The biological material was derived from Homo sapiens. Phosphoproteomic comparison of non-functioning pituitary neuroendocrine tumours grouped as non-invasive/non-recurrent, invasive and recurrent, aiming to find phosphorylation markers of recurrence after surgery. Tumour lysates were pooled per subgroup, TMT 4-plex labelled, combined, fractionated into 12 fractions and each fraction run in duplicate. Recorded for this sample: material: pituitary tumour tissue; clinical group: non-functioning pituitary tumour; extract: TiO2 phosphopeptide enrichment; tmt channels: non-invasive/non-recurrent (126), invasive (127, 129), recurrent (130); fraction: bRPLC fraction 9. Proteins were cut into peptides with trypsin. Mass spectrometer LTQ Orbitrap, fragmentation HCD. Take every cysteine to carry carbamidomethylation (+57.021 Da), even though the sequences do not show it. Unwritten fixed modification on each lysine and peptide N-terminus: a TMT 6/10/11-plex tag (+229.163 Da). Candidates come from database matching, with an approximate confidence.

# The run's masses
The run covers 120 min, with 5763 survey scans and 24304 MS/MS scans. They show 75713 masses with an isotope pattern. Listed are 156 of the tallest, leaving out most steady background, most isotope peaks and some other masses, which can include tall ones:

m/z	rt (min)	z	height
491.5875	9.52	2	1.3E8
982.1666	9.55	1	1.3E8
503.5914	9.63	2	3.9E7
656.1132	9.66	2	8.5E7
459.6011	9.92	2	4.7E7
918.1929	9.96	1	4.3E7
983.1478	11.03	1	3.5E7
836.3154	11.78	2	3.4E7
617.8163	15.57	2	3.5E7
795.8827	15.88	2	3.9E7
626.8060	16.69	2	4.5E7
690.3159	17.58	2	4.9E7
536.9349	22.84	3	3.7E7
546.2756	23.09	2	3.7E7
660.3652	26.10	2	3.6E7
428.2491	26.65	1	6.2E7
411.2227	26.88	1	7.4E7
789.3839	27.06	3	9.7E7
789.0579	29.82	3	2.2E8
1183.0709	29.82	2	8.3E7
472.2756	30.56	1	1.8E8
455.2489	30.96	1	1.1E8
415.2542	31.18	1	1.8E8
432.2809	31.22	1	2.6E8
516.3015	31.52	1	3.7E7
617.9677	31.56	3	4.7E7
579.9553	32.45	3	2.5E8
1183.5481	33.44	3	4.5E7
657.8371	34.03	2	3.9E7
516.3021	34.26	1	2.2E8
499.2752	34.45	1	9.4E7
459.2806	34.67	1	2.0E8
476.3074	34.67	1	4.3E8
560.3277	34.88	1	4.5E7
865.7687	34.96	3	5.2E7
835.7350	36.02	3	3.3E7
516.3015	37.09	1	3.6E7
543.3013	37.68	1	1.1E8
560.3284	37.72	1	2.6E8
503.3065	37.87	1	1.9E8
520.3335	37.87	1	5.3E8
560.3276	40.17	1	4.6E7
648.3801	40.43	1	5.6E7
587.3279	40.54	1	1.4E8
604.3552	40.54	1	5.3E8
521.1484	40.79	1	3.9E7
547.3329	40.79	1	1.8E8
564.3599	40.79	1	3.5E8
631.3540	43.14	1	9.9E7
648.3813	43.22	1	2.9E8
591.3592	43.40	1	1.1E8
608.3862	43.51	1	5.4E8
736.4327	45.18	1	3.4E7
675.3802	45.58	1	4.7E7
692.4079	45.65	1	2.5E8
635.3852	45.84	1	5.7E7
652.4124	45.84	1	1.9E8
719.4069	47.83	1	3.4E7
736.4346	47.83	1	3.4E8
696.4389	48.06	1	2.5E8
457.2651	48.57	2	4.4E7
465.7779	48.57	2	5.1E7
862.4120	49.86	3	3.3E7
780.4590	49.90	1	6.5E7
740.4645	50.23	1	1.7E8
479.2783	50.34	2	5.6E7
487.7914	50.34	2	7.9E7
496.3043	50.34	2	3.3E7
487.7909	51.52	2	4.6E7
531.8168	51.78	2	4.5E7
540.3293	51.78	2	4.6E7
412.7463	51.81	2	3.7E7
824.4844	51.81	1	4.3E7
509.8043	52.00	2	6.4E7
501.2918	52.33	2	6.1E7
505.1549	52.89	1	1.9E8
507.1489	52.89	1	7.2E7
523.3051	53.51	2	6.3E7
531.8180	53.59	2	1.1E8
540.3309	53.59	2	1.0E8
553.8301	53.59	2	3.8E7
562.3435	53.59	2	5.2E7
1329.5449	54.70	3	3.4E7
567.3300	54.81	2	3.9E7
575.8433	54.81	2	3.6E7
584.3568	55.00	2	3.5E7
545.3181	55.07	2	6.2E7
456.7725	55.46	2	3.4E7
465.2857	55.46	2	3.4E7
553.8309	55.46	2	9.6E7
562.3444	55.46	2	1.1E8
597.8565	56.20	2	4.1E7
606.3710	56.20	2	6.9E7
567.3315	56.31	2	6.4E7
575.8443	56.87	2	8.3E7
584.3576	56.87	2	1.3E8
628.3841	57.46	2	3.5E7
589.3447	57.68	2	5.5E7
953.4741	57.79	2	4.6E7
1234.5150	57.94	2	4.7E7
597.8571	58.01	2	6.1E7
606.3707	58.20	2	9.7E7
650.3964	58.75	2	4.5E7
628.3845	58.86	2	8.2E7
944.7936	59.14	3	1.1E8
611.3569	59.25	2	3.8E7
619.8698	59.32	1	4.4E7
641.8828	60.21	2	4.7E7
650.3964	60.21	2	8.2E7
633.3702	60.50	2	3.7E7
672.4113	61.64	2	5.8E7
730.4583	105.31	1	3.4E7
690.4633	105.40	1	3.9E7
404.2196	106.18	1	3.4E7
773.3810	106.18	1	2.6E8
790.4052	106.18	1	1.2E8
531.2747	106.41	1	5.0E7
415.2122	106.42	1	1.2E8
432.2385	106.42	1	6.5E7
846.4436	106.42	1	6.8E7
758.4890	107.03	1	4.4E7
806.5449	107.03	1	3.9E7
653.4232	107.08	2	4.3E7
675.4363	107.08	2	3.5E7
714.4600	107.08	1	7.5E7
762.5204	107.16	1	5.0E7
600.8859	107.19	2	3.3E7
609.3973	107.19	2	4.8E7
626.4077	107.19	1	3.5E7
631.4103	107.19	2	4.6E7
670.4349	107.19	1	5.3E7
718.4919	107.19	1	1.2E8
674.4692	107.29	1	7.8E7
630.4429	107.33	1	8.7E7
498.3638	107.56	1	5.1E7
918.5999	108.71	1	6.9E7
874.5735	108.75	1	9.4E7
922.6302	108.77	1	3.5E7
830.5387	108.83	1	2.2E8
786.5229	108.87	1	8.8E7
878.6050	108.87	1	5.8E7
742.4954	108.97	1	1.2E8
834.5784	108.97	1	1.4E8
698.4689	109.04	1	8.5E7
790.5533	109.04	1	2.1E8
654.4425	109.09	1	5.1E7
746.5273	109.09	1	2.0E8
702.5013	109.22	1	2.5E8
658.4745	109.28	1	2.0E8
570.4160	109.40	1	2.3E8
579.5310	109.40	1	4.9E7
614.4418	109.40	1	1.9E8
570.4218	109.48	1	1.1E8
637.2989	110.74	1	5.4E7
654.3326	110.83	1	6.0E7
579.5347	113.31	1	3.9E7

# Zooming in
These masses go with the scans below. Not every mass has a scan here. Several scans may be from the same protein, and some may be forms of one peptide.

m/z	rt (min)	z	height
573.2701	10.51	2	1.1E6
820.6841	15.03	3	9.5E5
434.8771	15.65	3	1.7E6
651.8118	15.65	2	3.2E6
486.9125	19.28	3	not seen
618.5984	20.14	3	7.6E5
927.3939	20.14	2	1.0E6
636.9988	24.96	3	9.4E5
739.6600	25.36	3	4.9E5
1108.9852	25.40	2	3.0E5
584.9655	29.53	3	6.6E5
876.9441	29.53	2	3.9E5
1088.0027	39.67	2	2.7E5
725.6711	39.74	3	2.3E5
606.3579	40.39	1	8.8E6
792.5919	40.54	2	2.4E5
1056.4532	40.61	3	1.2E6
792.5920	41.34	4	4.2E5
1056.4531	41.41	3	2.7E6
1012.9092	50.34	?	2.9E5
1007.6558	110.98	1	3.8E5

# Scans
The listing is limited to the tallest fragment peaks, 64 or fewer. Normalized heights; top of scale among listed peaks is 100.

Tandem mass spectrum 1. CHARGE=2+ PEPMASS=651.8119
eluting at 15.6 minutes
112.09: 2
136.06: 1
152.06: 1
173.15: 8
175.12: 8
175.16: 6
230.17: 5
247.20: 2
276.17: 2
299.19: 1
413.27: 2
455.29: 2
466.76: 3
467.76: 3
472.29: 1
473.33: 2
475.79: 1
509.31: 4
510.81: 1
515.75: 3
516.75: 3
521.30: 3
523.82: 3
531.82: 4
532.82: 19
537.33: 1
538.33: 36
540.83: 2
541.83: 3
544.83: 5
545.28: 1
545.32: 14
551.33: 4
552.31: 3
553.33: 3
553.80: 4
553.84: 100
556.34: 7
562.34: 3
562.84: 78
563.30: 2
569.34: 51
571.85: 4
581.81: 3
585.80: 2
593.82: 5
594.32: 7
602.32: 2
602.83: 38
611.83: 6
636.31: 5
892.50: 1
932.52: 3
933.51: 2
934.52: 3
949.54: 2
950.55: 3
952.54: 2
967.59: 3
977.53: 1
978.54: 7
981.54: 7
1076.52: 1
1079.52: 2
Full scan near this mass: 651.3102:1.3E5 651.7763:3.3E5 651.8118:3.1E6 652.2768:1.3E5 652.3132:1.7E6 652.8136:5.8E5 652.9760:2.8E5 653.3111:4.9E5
Marked peaks:
175.12	y1
276.17	y2
472.29	y4
569.34	y5
551.33	y5-H2O
552.31	y5-NH3
455.29	b2-H3PO4
636.31	b3-H3PO4
602.83	p-H3PO4 2+
112.09	R-NH3 immonium
230.17	cleaved tag
Match: S(+79.97)RT(+79.97)PPVTR
Posterior probability: 99%
Not ruled out: none close

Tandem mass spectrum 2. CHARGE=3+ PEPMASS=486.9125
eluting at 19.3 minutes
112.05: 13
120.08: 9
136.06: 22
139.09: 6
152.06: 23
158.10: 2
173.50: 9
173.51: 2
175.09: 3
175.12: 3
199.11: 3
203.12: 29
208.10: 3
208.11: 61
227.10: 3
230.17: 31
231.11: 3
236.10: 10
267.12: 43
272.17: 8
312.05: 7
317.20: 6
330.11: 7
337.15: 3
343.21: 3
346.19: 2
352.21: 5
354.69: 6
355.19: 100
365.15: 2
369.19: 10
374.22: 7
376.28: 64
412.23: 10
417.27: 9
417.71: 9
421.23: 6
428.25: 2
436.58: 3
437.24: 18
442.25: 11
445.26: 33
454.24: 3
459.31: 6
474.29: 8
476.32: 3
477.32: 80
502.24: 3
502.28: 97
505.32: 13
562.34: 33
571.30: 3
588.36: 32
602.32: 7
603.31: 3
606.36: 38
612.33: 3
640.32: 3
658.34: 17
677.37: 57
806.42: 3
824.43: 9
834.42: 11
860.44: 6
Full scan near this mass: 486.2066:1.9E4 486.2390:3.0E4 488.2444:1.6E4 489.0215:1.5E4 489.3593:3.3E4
Marked peaks:
376.28	y1
477.32	y2
606.36	y3
352.21	y4 2+
317.20	b1
374.22	b2
445.26	b3
502.28	b4
459.31	y2-H2O
588.36	y3-H2O
343.21	y4-H2O 2+
571.30	b5-H2O
658.34	b6-H3PO4
417.27	a3
474.29	a4
230.17	cleaved tag
Match: SGAGSS(+79.97)PETK
Posterior probability: 75%
Not ruled out: SGAGS(+79.97)SPETK [25%]
The doubt is over which residue is modified.

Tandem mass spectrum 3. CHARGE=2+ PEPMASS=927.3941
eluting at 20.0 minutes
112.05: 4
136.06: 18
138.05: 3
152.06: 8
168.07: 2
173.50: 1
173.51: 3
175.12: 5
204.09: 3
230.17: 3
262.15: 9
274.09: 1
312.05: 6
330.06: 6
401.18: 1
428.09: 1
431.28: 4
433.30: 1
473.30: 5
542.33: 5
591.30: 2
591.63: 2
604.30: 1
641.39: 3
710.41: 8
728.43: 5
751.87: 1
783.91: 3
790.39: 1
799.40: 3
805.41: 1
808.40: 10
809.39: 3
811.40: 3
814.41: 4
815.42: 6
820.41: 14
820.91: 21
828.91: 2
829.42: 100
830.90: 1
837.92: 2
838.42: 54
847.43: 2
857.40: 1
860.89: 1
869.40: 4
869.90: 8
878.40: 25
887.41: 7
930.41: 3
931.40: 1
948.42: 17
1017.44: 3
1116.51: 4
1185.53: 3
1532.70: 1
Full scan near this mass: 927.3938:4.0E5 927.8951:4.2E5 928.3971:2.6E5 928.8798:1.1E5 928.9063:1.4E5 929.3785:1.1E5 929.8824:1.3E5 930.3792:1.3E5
Marked peaks:
175.12	y1
262.15	y2
604.30	y5
948.42	y8
473.30	b2
930.41	y8-H2O
931.40	y8-NH3
1017.44	y9-H3PO4
1116.51	y10-H3PO4
542.33	b3-H3PO4
641.39	b4-H3PO4
878.40	p-H3PO4 2+
230.17	cleaved tag
Match: SRS(+79.97)VS(+79.97)PCSNVESR
Posterior probability: 85%
Not ruled out: S(+79.97)RSVS(+79.97)PCSNVESR [10%]
The doubt is over which residue is modified.

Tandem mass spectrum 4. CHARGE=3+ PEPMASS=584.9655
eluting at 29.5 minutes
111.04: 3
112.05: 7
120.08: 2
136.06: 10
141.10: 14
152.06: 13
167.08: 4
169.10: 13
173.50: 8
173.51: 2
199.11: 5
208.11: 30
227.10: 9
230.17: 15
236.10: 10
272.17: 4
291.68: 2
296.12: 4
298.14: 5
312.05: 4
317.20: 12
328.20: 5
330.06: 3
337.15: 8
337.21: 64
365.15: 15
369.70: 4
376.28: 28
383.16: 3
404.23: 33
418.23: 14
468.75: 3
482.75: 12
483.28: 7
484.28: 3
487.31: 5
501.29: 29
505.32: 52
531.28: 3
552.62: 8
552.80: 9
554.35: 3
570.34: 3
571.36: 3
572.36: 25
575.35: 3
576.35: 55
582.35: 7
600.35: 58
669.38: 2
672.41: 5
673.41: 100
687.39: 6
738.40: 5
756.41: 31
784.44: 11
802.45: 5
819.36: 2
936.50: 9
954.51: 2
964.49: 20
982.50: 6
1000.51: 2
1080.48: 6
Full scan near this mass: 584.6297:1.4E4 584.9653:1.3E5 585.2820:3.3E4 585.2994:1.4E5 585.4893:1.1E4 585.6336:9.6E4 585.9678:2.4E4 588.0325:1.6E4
Marked peaks:
376.28	y1
505.32	y2
576.35	y3
673.41	y4
337.21	y4 2+
802.45	y5
317.20	b1
501.29	b3
600.35	b4
687.39	b5
1080.48	b8
487.31	y2-H2O
328.20	y4-H2O 2+
784.44	y5-H2O
582.35	b4-H2O
669.38	b5-H2O
756.41	b6-H3PO4
982.50	b8-H3PO4
572.36	a4
141.10	internal PA-CO
169.10	internal PA
199.11	internal PE-CO
227.10	internal PE
298.14	internal EPA
230.17	cleaved tag
Match: SPSVSS(+79.97)PEPAEK
Posterior probability: 99%
Not ruled out: none close

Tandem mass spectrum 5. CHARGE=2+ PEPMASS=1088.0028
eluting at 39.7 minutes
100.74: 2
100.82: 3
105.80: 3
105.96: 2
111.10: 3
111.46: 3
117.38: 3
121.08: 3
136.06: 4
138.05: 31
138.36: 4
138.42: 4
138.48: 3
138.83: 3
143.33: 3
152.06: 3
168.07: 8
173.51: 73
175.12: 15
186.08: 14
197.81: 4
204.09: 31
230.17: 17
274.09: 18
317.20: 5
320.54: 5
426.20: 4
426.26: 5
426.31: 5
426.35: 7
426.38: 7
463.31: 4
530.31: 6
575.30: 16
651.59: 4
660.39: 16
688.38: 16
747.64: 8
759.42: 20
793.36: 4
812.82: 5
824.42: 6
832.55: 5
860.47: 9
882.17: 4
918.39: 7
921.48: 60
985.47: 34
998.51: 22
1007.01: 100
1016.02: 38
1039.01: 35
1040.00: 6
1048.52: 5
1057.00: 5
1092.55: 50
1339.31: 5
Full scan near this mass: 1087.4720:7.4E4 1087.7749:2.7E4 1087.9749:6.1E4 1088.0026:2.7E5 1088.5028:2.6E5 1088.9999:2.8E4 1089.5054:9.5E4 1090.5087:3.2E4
Marked peaks:
175.12	y1
985.47	y9
317.20	b1
575.30	b4
688.38	b5
759.42	b6
860.47	b7
824.42	y8-CH4SO
921.48	y9-CH4SO
1092.55	b9-H3PO4
660.39	a5
1039.01	p-H3PO4 2+
230.17	cleaved tag
Match: SNSGLATYS(+79.97)PPM(+15.99)GPVSER
Posterior probability: 90%
Not ruled out: none close

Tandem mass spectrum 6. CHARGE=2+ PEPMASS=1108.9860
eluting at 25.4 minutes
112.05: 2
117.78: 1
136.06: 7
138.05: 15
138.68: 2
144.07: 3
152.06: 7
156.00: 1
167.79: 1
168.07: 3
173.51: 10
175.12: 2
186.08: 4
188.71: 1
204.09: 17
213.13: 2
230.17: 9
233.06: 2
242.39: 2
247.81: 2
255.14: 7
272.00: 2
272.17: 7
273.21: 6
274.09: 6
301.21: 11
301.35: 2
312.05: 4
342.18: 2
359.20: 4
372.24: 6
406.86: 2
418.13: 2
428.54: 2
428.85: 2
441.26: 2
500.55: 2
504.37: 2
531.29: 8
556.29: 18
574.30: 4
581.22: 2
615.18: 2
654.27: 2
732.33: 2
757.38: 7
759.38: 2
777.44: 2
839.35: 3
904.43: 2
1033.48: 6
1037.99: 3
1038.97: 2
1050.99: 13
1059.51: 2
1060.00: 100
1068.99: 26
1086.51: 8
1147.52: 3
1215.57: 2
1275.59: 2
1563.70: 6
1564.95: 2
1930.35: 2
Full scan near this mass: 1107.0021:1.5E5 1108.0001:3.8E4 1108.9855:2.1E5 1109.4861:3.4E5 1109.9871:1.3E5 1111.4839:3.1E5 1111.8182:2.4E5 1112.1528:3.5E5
Marked peaks:
175.12	y1
272.17	y2
359.20	y3
531.29	y5
757.38	y7
1086.51	y10
1215.57	y11
1563.70	y14
301.21	b1
372.24	b2
654.27	b4
839.35	b6
255.14	y2-NH3
342.18	y3-NH3
441.26	b3-H3PO4
556.29	b4-H3PO4
904.43	b7-H3PO4
1033.48	b8-H3PO4
1147.52	b9-H3PO4
1275.59	b10-H3PO4
273.21	a1
1060.00	p-H3PO4 2+
230.17	cleaved tag
Match: AAS(+79.97)DGQYENQSPEATSPR
Posterior probability: 99%
Not ruled out: none close

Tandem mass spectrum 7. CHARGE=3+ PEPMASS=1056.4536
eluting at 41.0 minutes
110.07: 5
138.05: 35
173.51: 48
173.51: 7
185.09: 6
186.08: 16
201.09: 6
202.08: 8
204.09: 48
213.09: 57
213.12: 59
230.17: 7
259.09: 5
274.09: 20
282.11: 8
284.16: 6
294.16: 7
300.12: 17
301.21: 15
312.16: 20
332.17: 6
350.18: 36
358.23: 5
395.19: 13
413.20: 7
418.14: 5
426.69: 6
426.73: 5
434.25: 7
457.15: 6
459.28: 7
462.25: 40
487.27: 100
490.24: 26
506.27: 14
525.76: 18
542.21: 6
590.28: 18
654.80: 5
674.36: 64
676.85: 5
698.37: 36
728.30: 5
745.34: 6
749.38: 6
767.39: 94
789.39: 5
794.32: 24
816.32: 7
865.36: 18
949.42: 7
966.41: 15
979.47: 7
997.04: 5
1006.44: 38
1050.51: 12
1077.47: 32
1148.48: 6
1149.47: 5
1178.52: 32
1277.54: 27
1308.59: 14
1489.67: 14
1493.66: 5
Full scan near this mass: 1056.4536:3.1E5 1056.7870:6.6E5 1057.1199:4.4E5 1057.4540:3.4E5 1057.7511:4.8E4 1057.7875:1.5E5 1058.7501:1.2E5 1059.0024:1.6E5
Marked peaks:
213.12	y2
350.18	y3
506.27	y5
674.36	y7
789.39	y8
949.42	y9
1006.44	y10
1077.47	y11
1178.52	y12
1489.67	y15
745.34	y15 2+
301.21	b1
358.23	b2
487.27	b3
698.37	b5
865.36	b6
1148.48	b9
332.17	y3-H2O
767.39	b6-H3PO4
979.47	b8-H3PO4
1050.51	b9-H3PO4
1308.59	b11-H3PO4
1493.66	b13-H3PO4
459.28	a3
185.09	internal SP
201.09	internal AE
202.08	internal NS
213.09	internal PD
259.09	internal EE
282.11	internal SPD-H2O
294.16	internal GVH
300.12	internal SPD
312.16	internal PDV
413.20	internal PDVT
462.25	internal PAGVH
542.21	internal PDAEE
110.07	H immonium
230.17	cleaved tag
Match: AGEPNS(+79.97)PDAEEANSPDVTAGCDPAGVHPP
Posterior probability: 99%
Not ruled out: none close

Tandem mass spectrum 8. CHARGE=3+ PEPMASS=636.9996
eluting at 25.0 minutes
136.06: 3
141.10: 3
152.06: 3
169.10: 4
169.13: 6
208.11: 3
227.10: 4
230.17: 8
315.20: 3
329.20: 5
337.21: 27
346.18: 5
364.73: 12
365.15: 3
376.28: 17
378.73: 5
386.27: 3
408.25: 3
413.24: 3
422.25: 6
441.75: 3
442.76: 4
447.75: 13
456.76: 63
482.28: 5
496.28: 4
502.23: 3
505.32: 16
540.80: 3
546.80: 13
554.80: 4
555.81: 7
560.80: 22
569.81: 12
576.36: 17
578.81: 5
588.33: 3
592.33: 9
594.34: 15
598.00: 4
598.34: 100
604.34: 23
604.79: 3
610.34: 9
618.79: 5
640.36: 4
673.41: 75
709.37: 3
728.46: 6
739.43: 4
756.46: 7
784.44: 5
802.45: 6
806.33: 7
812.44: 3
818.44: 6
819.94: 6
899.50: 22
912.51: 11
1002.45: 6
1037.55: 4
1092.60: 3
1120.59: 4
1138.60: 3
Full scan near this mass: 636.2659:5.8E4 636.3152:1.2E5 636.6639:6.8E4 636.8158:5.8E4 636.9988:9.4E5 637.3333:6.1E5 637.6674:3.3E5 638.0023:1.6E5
Against scan 4, the neutral mass is about 156.10 Da heavier. Shared peaks include scan 4's y1, y2, y3, y4, y4 2+ and y5. Shifted by that mass: scan 4's b4 to 756.46 (b5 here).
Marked peaks:
376.28	y1
505.32	y2
576.36	y3
673.41	y4
337.21	y4 2+
802.45	y5
899.50	y6
386.27	b1
329.20	b4 2+
756.46	b5
378.73	b5 2+
422.25	b6 2+
618.79	b9 2+
784.44	y5-H2O
640.36	b4-NH3
739.43	b5-NH3
413.24	b6-H2O 2+
912.51	b7-H3PO4
456.76	b7-H3PO4 2+
1138.60	b9-H3PO4
569.81	b9-H3PO4 2+
728.46	a5
604.34	p-H3PO4 3+
141.10	internal PA-CO
169.10	internal PA
227.10	internal PE
230.17	cleaved tag
Match: RSPSVSS(+79.97)PEPAEK
Posterior probability: 90%
Not ruled out: RSPSVS(+79.97)SPEPAEK [10%]
The doubt is over which residue is modified.

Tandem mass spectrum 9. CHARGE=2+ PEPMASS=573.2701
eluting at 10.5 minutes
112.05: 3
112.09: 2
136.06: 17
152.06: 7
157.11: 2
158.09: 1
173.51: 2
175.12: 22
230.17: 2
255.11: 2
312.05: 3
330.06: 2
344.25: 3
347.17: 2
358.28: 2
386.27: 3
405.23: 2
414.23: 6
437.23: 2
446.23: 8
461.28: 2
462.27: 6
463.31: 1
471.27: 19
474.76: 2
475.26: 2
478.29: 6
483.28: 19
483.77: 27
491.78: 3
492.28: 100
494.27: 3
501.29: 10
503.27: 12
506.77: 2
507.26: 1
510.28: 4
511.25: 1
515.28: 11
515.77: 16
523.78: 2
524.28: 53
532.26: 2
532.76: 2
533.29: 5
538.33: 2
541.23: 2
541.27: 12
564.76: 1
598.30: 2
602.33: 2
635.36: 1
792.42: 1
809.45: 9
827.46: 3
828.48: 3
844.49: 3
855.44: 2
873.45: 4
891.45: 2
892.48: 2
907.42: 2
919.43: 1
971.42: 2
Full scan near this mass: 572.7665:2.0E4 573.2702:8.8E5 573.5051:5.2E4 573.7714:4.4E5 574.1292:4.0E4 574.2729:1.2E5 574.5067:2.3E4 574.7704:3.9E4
Marked peaks:
175.12	y1
347.17	y3
446.23	y4
386.27	b1
971.42	b6
157.11	y1-H2O
158.09	y1-NH3
602.33	b3-H3PO4
873.45	b6-H3PO4
907.42	b6-CH4SO
437.23	b6-H3PO4 2+
358.28	a1
524.28	p-H3PO4 2+
541.27	p-CH4SO 2+
112.09	R-NH3 immonium
230.17	cleaved tag
Match: RM(+15.99)S(+79.97)VGDR
Posterior probability: 99%
Not ruled out: none close

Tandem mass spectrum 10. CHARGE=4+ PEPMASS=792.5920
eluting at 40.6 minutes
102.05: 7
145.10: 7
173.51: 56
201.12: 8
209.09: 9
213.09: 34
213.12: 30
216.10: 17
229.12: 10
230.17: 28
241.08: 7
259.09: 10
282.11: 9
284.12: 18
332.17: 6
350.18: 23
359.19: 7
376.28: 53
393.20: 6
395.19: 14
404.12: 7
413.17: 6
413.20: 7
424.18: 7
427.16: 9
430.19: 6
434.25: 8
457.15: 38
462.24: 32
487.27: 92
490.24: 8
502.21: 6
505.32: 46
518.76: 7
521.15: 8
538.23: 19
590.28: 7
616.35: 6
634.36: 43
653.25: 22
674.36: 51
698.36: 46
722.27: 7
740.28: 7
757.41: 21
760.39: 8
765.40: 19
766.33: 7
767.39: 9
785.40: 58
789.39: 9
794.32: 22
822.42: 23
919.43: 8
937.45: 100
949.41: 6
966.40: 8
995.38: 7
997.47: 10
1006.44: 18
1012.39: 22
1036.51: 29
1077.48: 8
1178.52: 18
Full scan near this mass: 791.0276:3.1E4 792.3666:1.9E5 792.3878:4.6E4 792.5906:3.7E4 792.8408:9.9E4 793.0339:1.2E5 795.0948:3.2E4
The same neutral mass as scan 7, in a different charge state and at about the same time. A modification may sit on another residue here, which would move the fragments between the two sites. Shared peaks include that scan's y2, y3, y7, y8, y9, y10, y11 and y12.
Marked peaks:
213.12	y2
350.18	y3
674.36	y7
789.39	y8
395.19	y8 2+
949.41	y9
1006.44	y10
1077.48	y11
1178.52	y12
487.27	b3
698.36	b5
785.40	b6
997.47	b8
332.17	y3-H2O
767.39	b6-H2O
757.41	a6
284.12	internal GEP
404.12	internal AGCD
413.17	internal PDAE
413.20	internal PDVT
462.24	internal PAGVH
102.05	E immonium
230.17	cleaved tag
Match: AGEPNSPDAEEANS(+79.97)PDVTAGCDPAGVHPP
Posterior probability: 65%
Not ruled out: AGEPNS(+79.97)PDAEEANSPDVTAGCDPAGVHPP [20%]
The doubt is over which residue is modified.

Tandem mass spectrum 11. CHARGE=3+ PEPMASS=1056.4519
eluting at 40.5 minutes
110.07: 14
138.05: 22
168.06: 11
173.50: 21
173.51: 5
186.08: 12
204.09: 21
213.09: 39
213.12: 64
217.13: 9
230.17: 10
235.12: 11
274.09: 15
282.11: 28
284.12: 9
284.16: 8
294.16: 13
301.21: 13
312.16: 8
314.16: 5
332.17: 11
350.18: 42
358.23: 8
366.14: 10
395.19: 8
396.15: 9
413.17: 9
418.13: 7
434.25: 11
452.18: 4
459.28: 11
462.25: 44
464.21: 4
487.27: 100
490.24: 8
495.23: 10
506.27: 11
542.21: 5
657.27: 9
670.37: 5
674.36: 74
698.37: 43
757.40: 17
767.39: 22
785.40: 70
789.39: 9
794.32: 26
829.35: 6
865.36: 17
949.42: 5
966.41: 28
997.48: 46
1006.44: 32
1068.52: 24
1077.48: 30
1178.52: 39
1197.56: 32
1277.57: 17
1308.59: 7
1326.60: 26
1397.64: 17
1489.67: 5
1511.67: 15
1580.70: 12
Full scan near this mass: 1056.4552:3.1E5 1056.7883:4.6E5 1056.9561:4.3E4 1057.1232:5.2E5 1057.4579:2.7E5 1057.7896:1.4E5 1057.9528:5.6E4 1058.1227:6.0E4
Same precursor as scan 7. A modification may sit on another residue here, which would move the fragments between the two sites. The peaks in common include scan 7's y5, y7, y8, y9, y10, y11, y12 and y15.
Marked peaks:
213.12	y2
350.18	y3
506.27	y5
674.36	y7
789.39	y8
949.42	y9
1006.44	y10
1077.48	y11
1178.52	y12
1489.67	y15
301.21	b1
358.23	b2
487.27	b3
698.37	b5
785.40	b6
997.48	b8
1068.52	b9
1197.56	b10
1326.60	b11
1397.64	b12
1511.67	b13
332.17	y3-H2O
767.39	b6-H2O
1308.59	b11-H2O
1580.70	b14-H3PO4
459.28	a3
670.37	a5
757.40	a6
213.09	internal PD
235.12	internal HP
284.12	internal GEP
294.16	internal GVH
312.16	internal PDV
413.17	internal PDAE
462.25	internal PAGVH
542.21	internal PDAEE
110.07	H immonium
230.17	cleaved tag
Match: AGEPNSPDAEEANS(+79.97)PDVTAGCDPAGVHPP
Posterior probability: 99%
Not ruled out: none close

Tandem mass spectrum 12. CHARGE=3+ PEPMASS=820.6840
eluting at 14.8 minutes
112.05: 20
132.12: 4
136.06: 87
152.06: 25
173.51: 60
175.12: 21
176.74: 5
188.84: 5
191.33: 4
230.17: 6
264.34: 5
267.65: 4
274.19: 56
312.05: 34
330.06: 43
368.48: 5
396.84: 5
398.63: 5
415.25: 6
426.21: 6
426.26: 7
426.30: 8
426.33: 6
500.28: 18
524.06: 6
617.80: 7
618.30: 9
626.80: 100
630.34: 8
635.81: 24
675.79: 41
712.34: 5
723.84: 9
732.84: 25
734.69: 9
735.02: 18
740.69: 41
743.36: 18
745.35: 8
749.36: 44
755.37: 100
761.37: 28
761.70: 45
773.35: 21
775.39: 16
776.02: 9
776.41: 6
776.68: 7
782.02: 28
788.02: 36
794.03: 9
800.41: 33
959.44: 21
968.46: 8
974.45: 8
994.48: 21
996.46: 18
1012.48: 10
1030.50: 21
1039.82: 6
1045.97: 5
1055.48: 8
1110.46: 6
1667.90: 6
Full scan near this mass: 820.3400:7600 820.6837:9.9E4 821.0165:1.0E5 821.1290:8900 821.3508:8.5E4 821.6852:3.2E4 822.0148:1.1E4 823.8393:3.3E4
Marked peaks:
175.12	y1
274.19	y2
500.28	y4
775.39	y7
675.79	y11 2+
415.25	b2
630.34	b4
1110.46	b8
959.44	y9-H3PO4
626.80	y11-H3PO4 2+
732.84	y13-H3PO4 2+
800.41	b6-H3PO4
1012.48	b8-H3PO4
788.02	p-H3PO4 3+
230.17	cleaved tag
Match: GQSQTS(+79.97)PDHRS(+79.97)DTSSPEVR
Posterior probability: 65%
Not ruled out: GQSQT(+79.97)SPDHRS(+79.97)DTSSPEVR [25%]
The doubt is over which residue is modified.

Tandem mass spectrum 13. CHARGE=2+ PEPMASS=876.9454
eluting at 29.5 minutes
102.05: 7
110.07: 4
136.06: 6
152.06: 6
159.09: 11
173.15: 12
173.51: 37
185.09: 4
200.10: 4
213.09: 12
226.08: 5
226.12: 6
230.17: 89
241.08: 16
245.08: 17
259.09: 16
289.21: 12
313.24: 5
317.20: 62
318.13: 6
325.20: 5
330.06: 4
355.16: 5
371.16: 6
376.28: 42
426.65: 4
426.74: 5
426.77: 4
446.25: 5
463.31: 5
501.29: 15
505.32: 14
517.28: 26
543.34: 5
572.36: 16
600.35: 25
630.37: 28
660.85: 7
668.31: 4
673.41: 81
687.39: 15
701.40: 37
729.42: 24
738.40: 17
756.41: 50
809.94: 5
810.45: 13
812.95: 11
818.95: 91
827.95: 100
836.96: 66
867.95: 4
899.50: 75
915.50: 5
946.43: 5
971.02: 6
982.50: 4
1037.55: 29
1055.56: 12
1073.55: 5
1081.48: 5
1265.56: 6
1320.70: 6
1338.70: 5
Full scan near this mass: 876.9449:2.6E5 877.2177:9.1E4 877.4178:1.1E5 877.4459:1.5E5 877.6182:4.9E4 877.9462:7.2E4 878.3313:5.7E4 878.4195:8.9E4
Same neutral mass as scan 4, in a different charge state and at about the same time. Shared peaks include scan 4's b1, b3, b4, b5, y1, y2 and y4.
Marked peaks:
376.28	y1
505.32	y2
673.41	y4
899.50	y6
317.20	b1
501.29	b3
600.35	b4
687.39	b5
1055.56	y8-H3PO4
1338.70	y11-H3PO4
756.41	b6-H3PO4
982.50	b8-H3PO4
289.21	a1
572.36	a4
827.95	p-H3PO4 2+
867.95	p-H2O 2+
185.09	internal PS
102.05	E immonium
230.17	cleaved tag
Match: SPSVSS(+79.97)PEPAEK
Posterior probability: 98%
Not ruled out: none close

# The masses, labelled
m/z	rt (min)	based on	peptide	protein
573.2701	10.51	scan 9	RM(+15.99)S(+79.97)VGDR	TNS1
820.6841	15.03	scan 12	GQSQTS(+79.97)PDHRS(+79.97)DTSSPEVR (site uncertain)	SRRM2
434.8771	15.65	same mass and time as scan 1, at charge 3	S(+79.97)RT(+79.97)PPVTR	SRRM2
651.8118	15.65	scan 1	S(+79.97)RT(+79.97)PPVTR	SRRM2
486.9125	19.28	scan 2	SGAGSS(+79.97)PETK (site uncertain)	SRRM2
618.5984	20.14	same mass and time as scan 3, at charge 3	SRS(+79.97)VS(+79.97)PCSNVESR (site uncertain)	SRRM2
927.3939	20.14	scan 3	SRS(+79.97)VS(+79.97)PCSNVESR (site uncertain)	SRRM2
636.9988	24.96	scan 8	RSPSVSS(+79.97)PEPAEK (site uncertain)	SRRM2
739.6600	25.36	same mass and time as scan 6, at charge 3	AAS(+79.97)DGQYENQSPEATSPR	TNS1
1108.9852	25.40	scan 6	AAS(+79.97)DGQYENQSPEATSPR	TNS1
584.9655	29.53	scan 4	SPSVSS(+79.97)PEPAEK	SRRM2
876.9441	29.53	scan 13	SPSVSS(+79.97)PEPAEK	SRRM2
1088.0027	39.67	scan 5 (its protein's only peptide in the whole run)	SNSGLATYS(+79.97)PPM(+15.99)GPVSER	NF1 (rests on one peptide)
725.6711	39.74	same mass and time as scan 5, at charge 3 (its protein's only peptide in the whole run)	SNSGLATYS(+79.97)PPM(+15.99)GPVSER	NF1 (rests on one peptide)
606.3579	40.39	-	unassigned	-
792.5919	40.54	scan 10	AGEPNSPDAEEANS(+79.97)PDVTAGCDPAGVHPP (site uncertain)	NSUN2
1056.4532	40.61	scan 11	AGEPNSPDAEEANS(+79.97)PDVTAGCDPAGVHPP	NSUN2
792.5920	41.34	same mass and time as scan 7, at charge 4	AGEPNS(+79.97)PDAEEANSPDVTAGCDPAGVHPP	NSUN2
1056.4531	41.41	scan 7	AGEPNS(+79.97)PDAEEANSPDVTAGCDPAGVHPP	NSUN2
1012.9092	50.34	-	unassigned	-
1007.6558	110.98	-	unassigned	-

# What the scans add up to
- Scans 1, 2, 3, 4, 8, 12 and 13: 6 peptides of Serine/arginine repetitive matrix protein 2 (SRRM2, Q9UQ35). These scans cover residues 950-962, 1059-1077, 1214-1223, 1726-1738 and 1925-1932 of its 2752 residues.
- Scans 6 and 9: 2 peptides of Tensin-1 (TNS1, Q9HBL0). These scans cover residues 1022-1039 and 1495-1501 of its 1839 residues.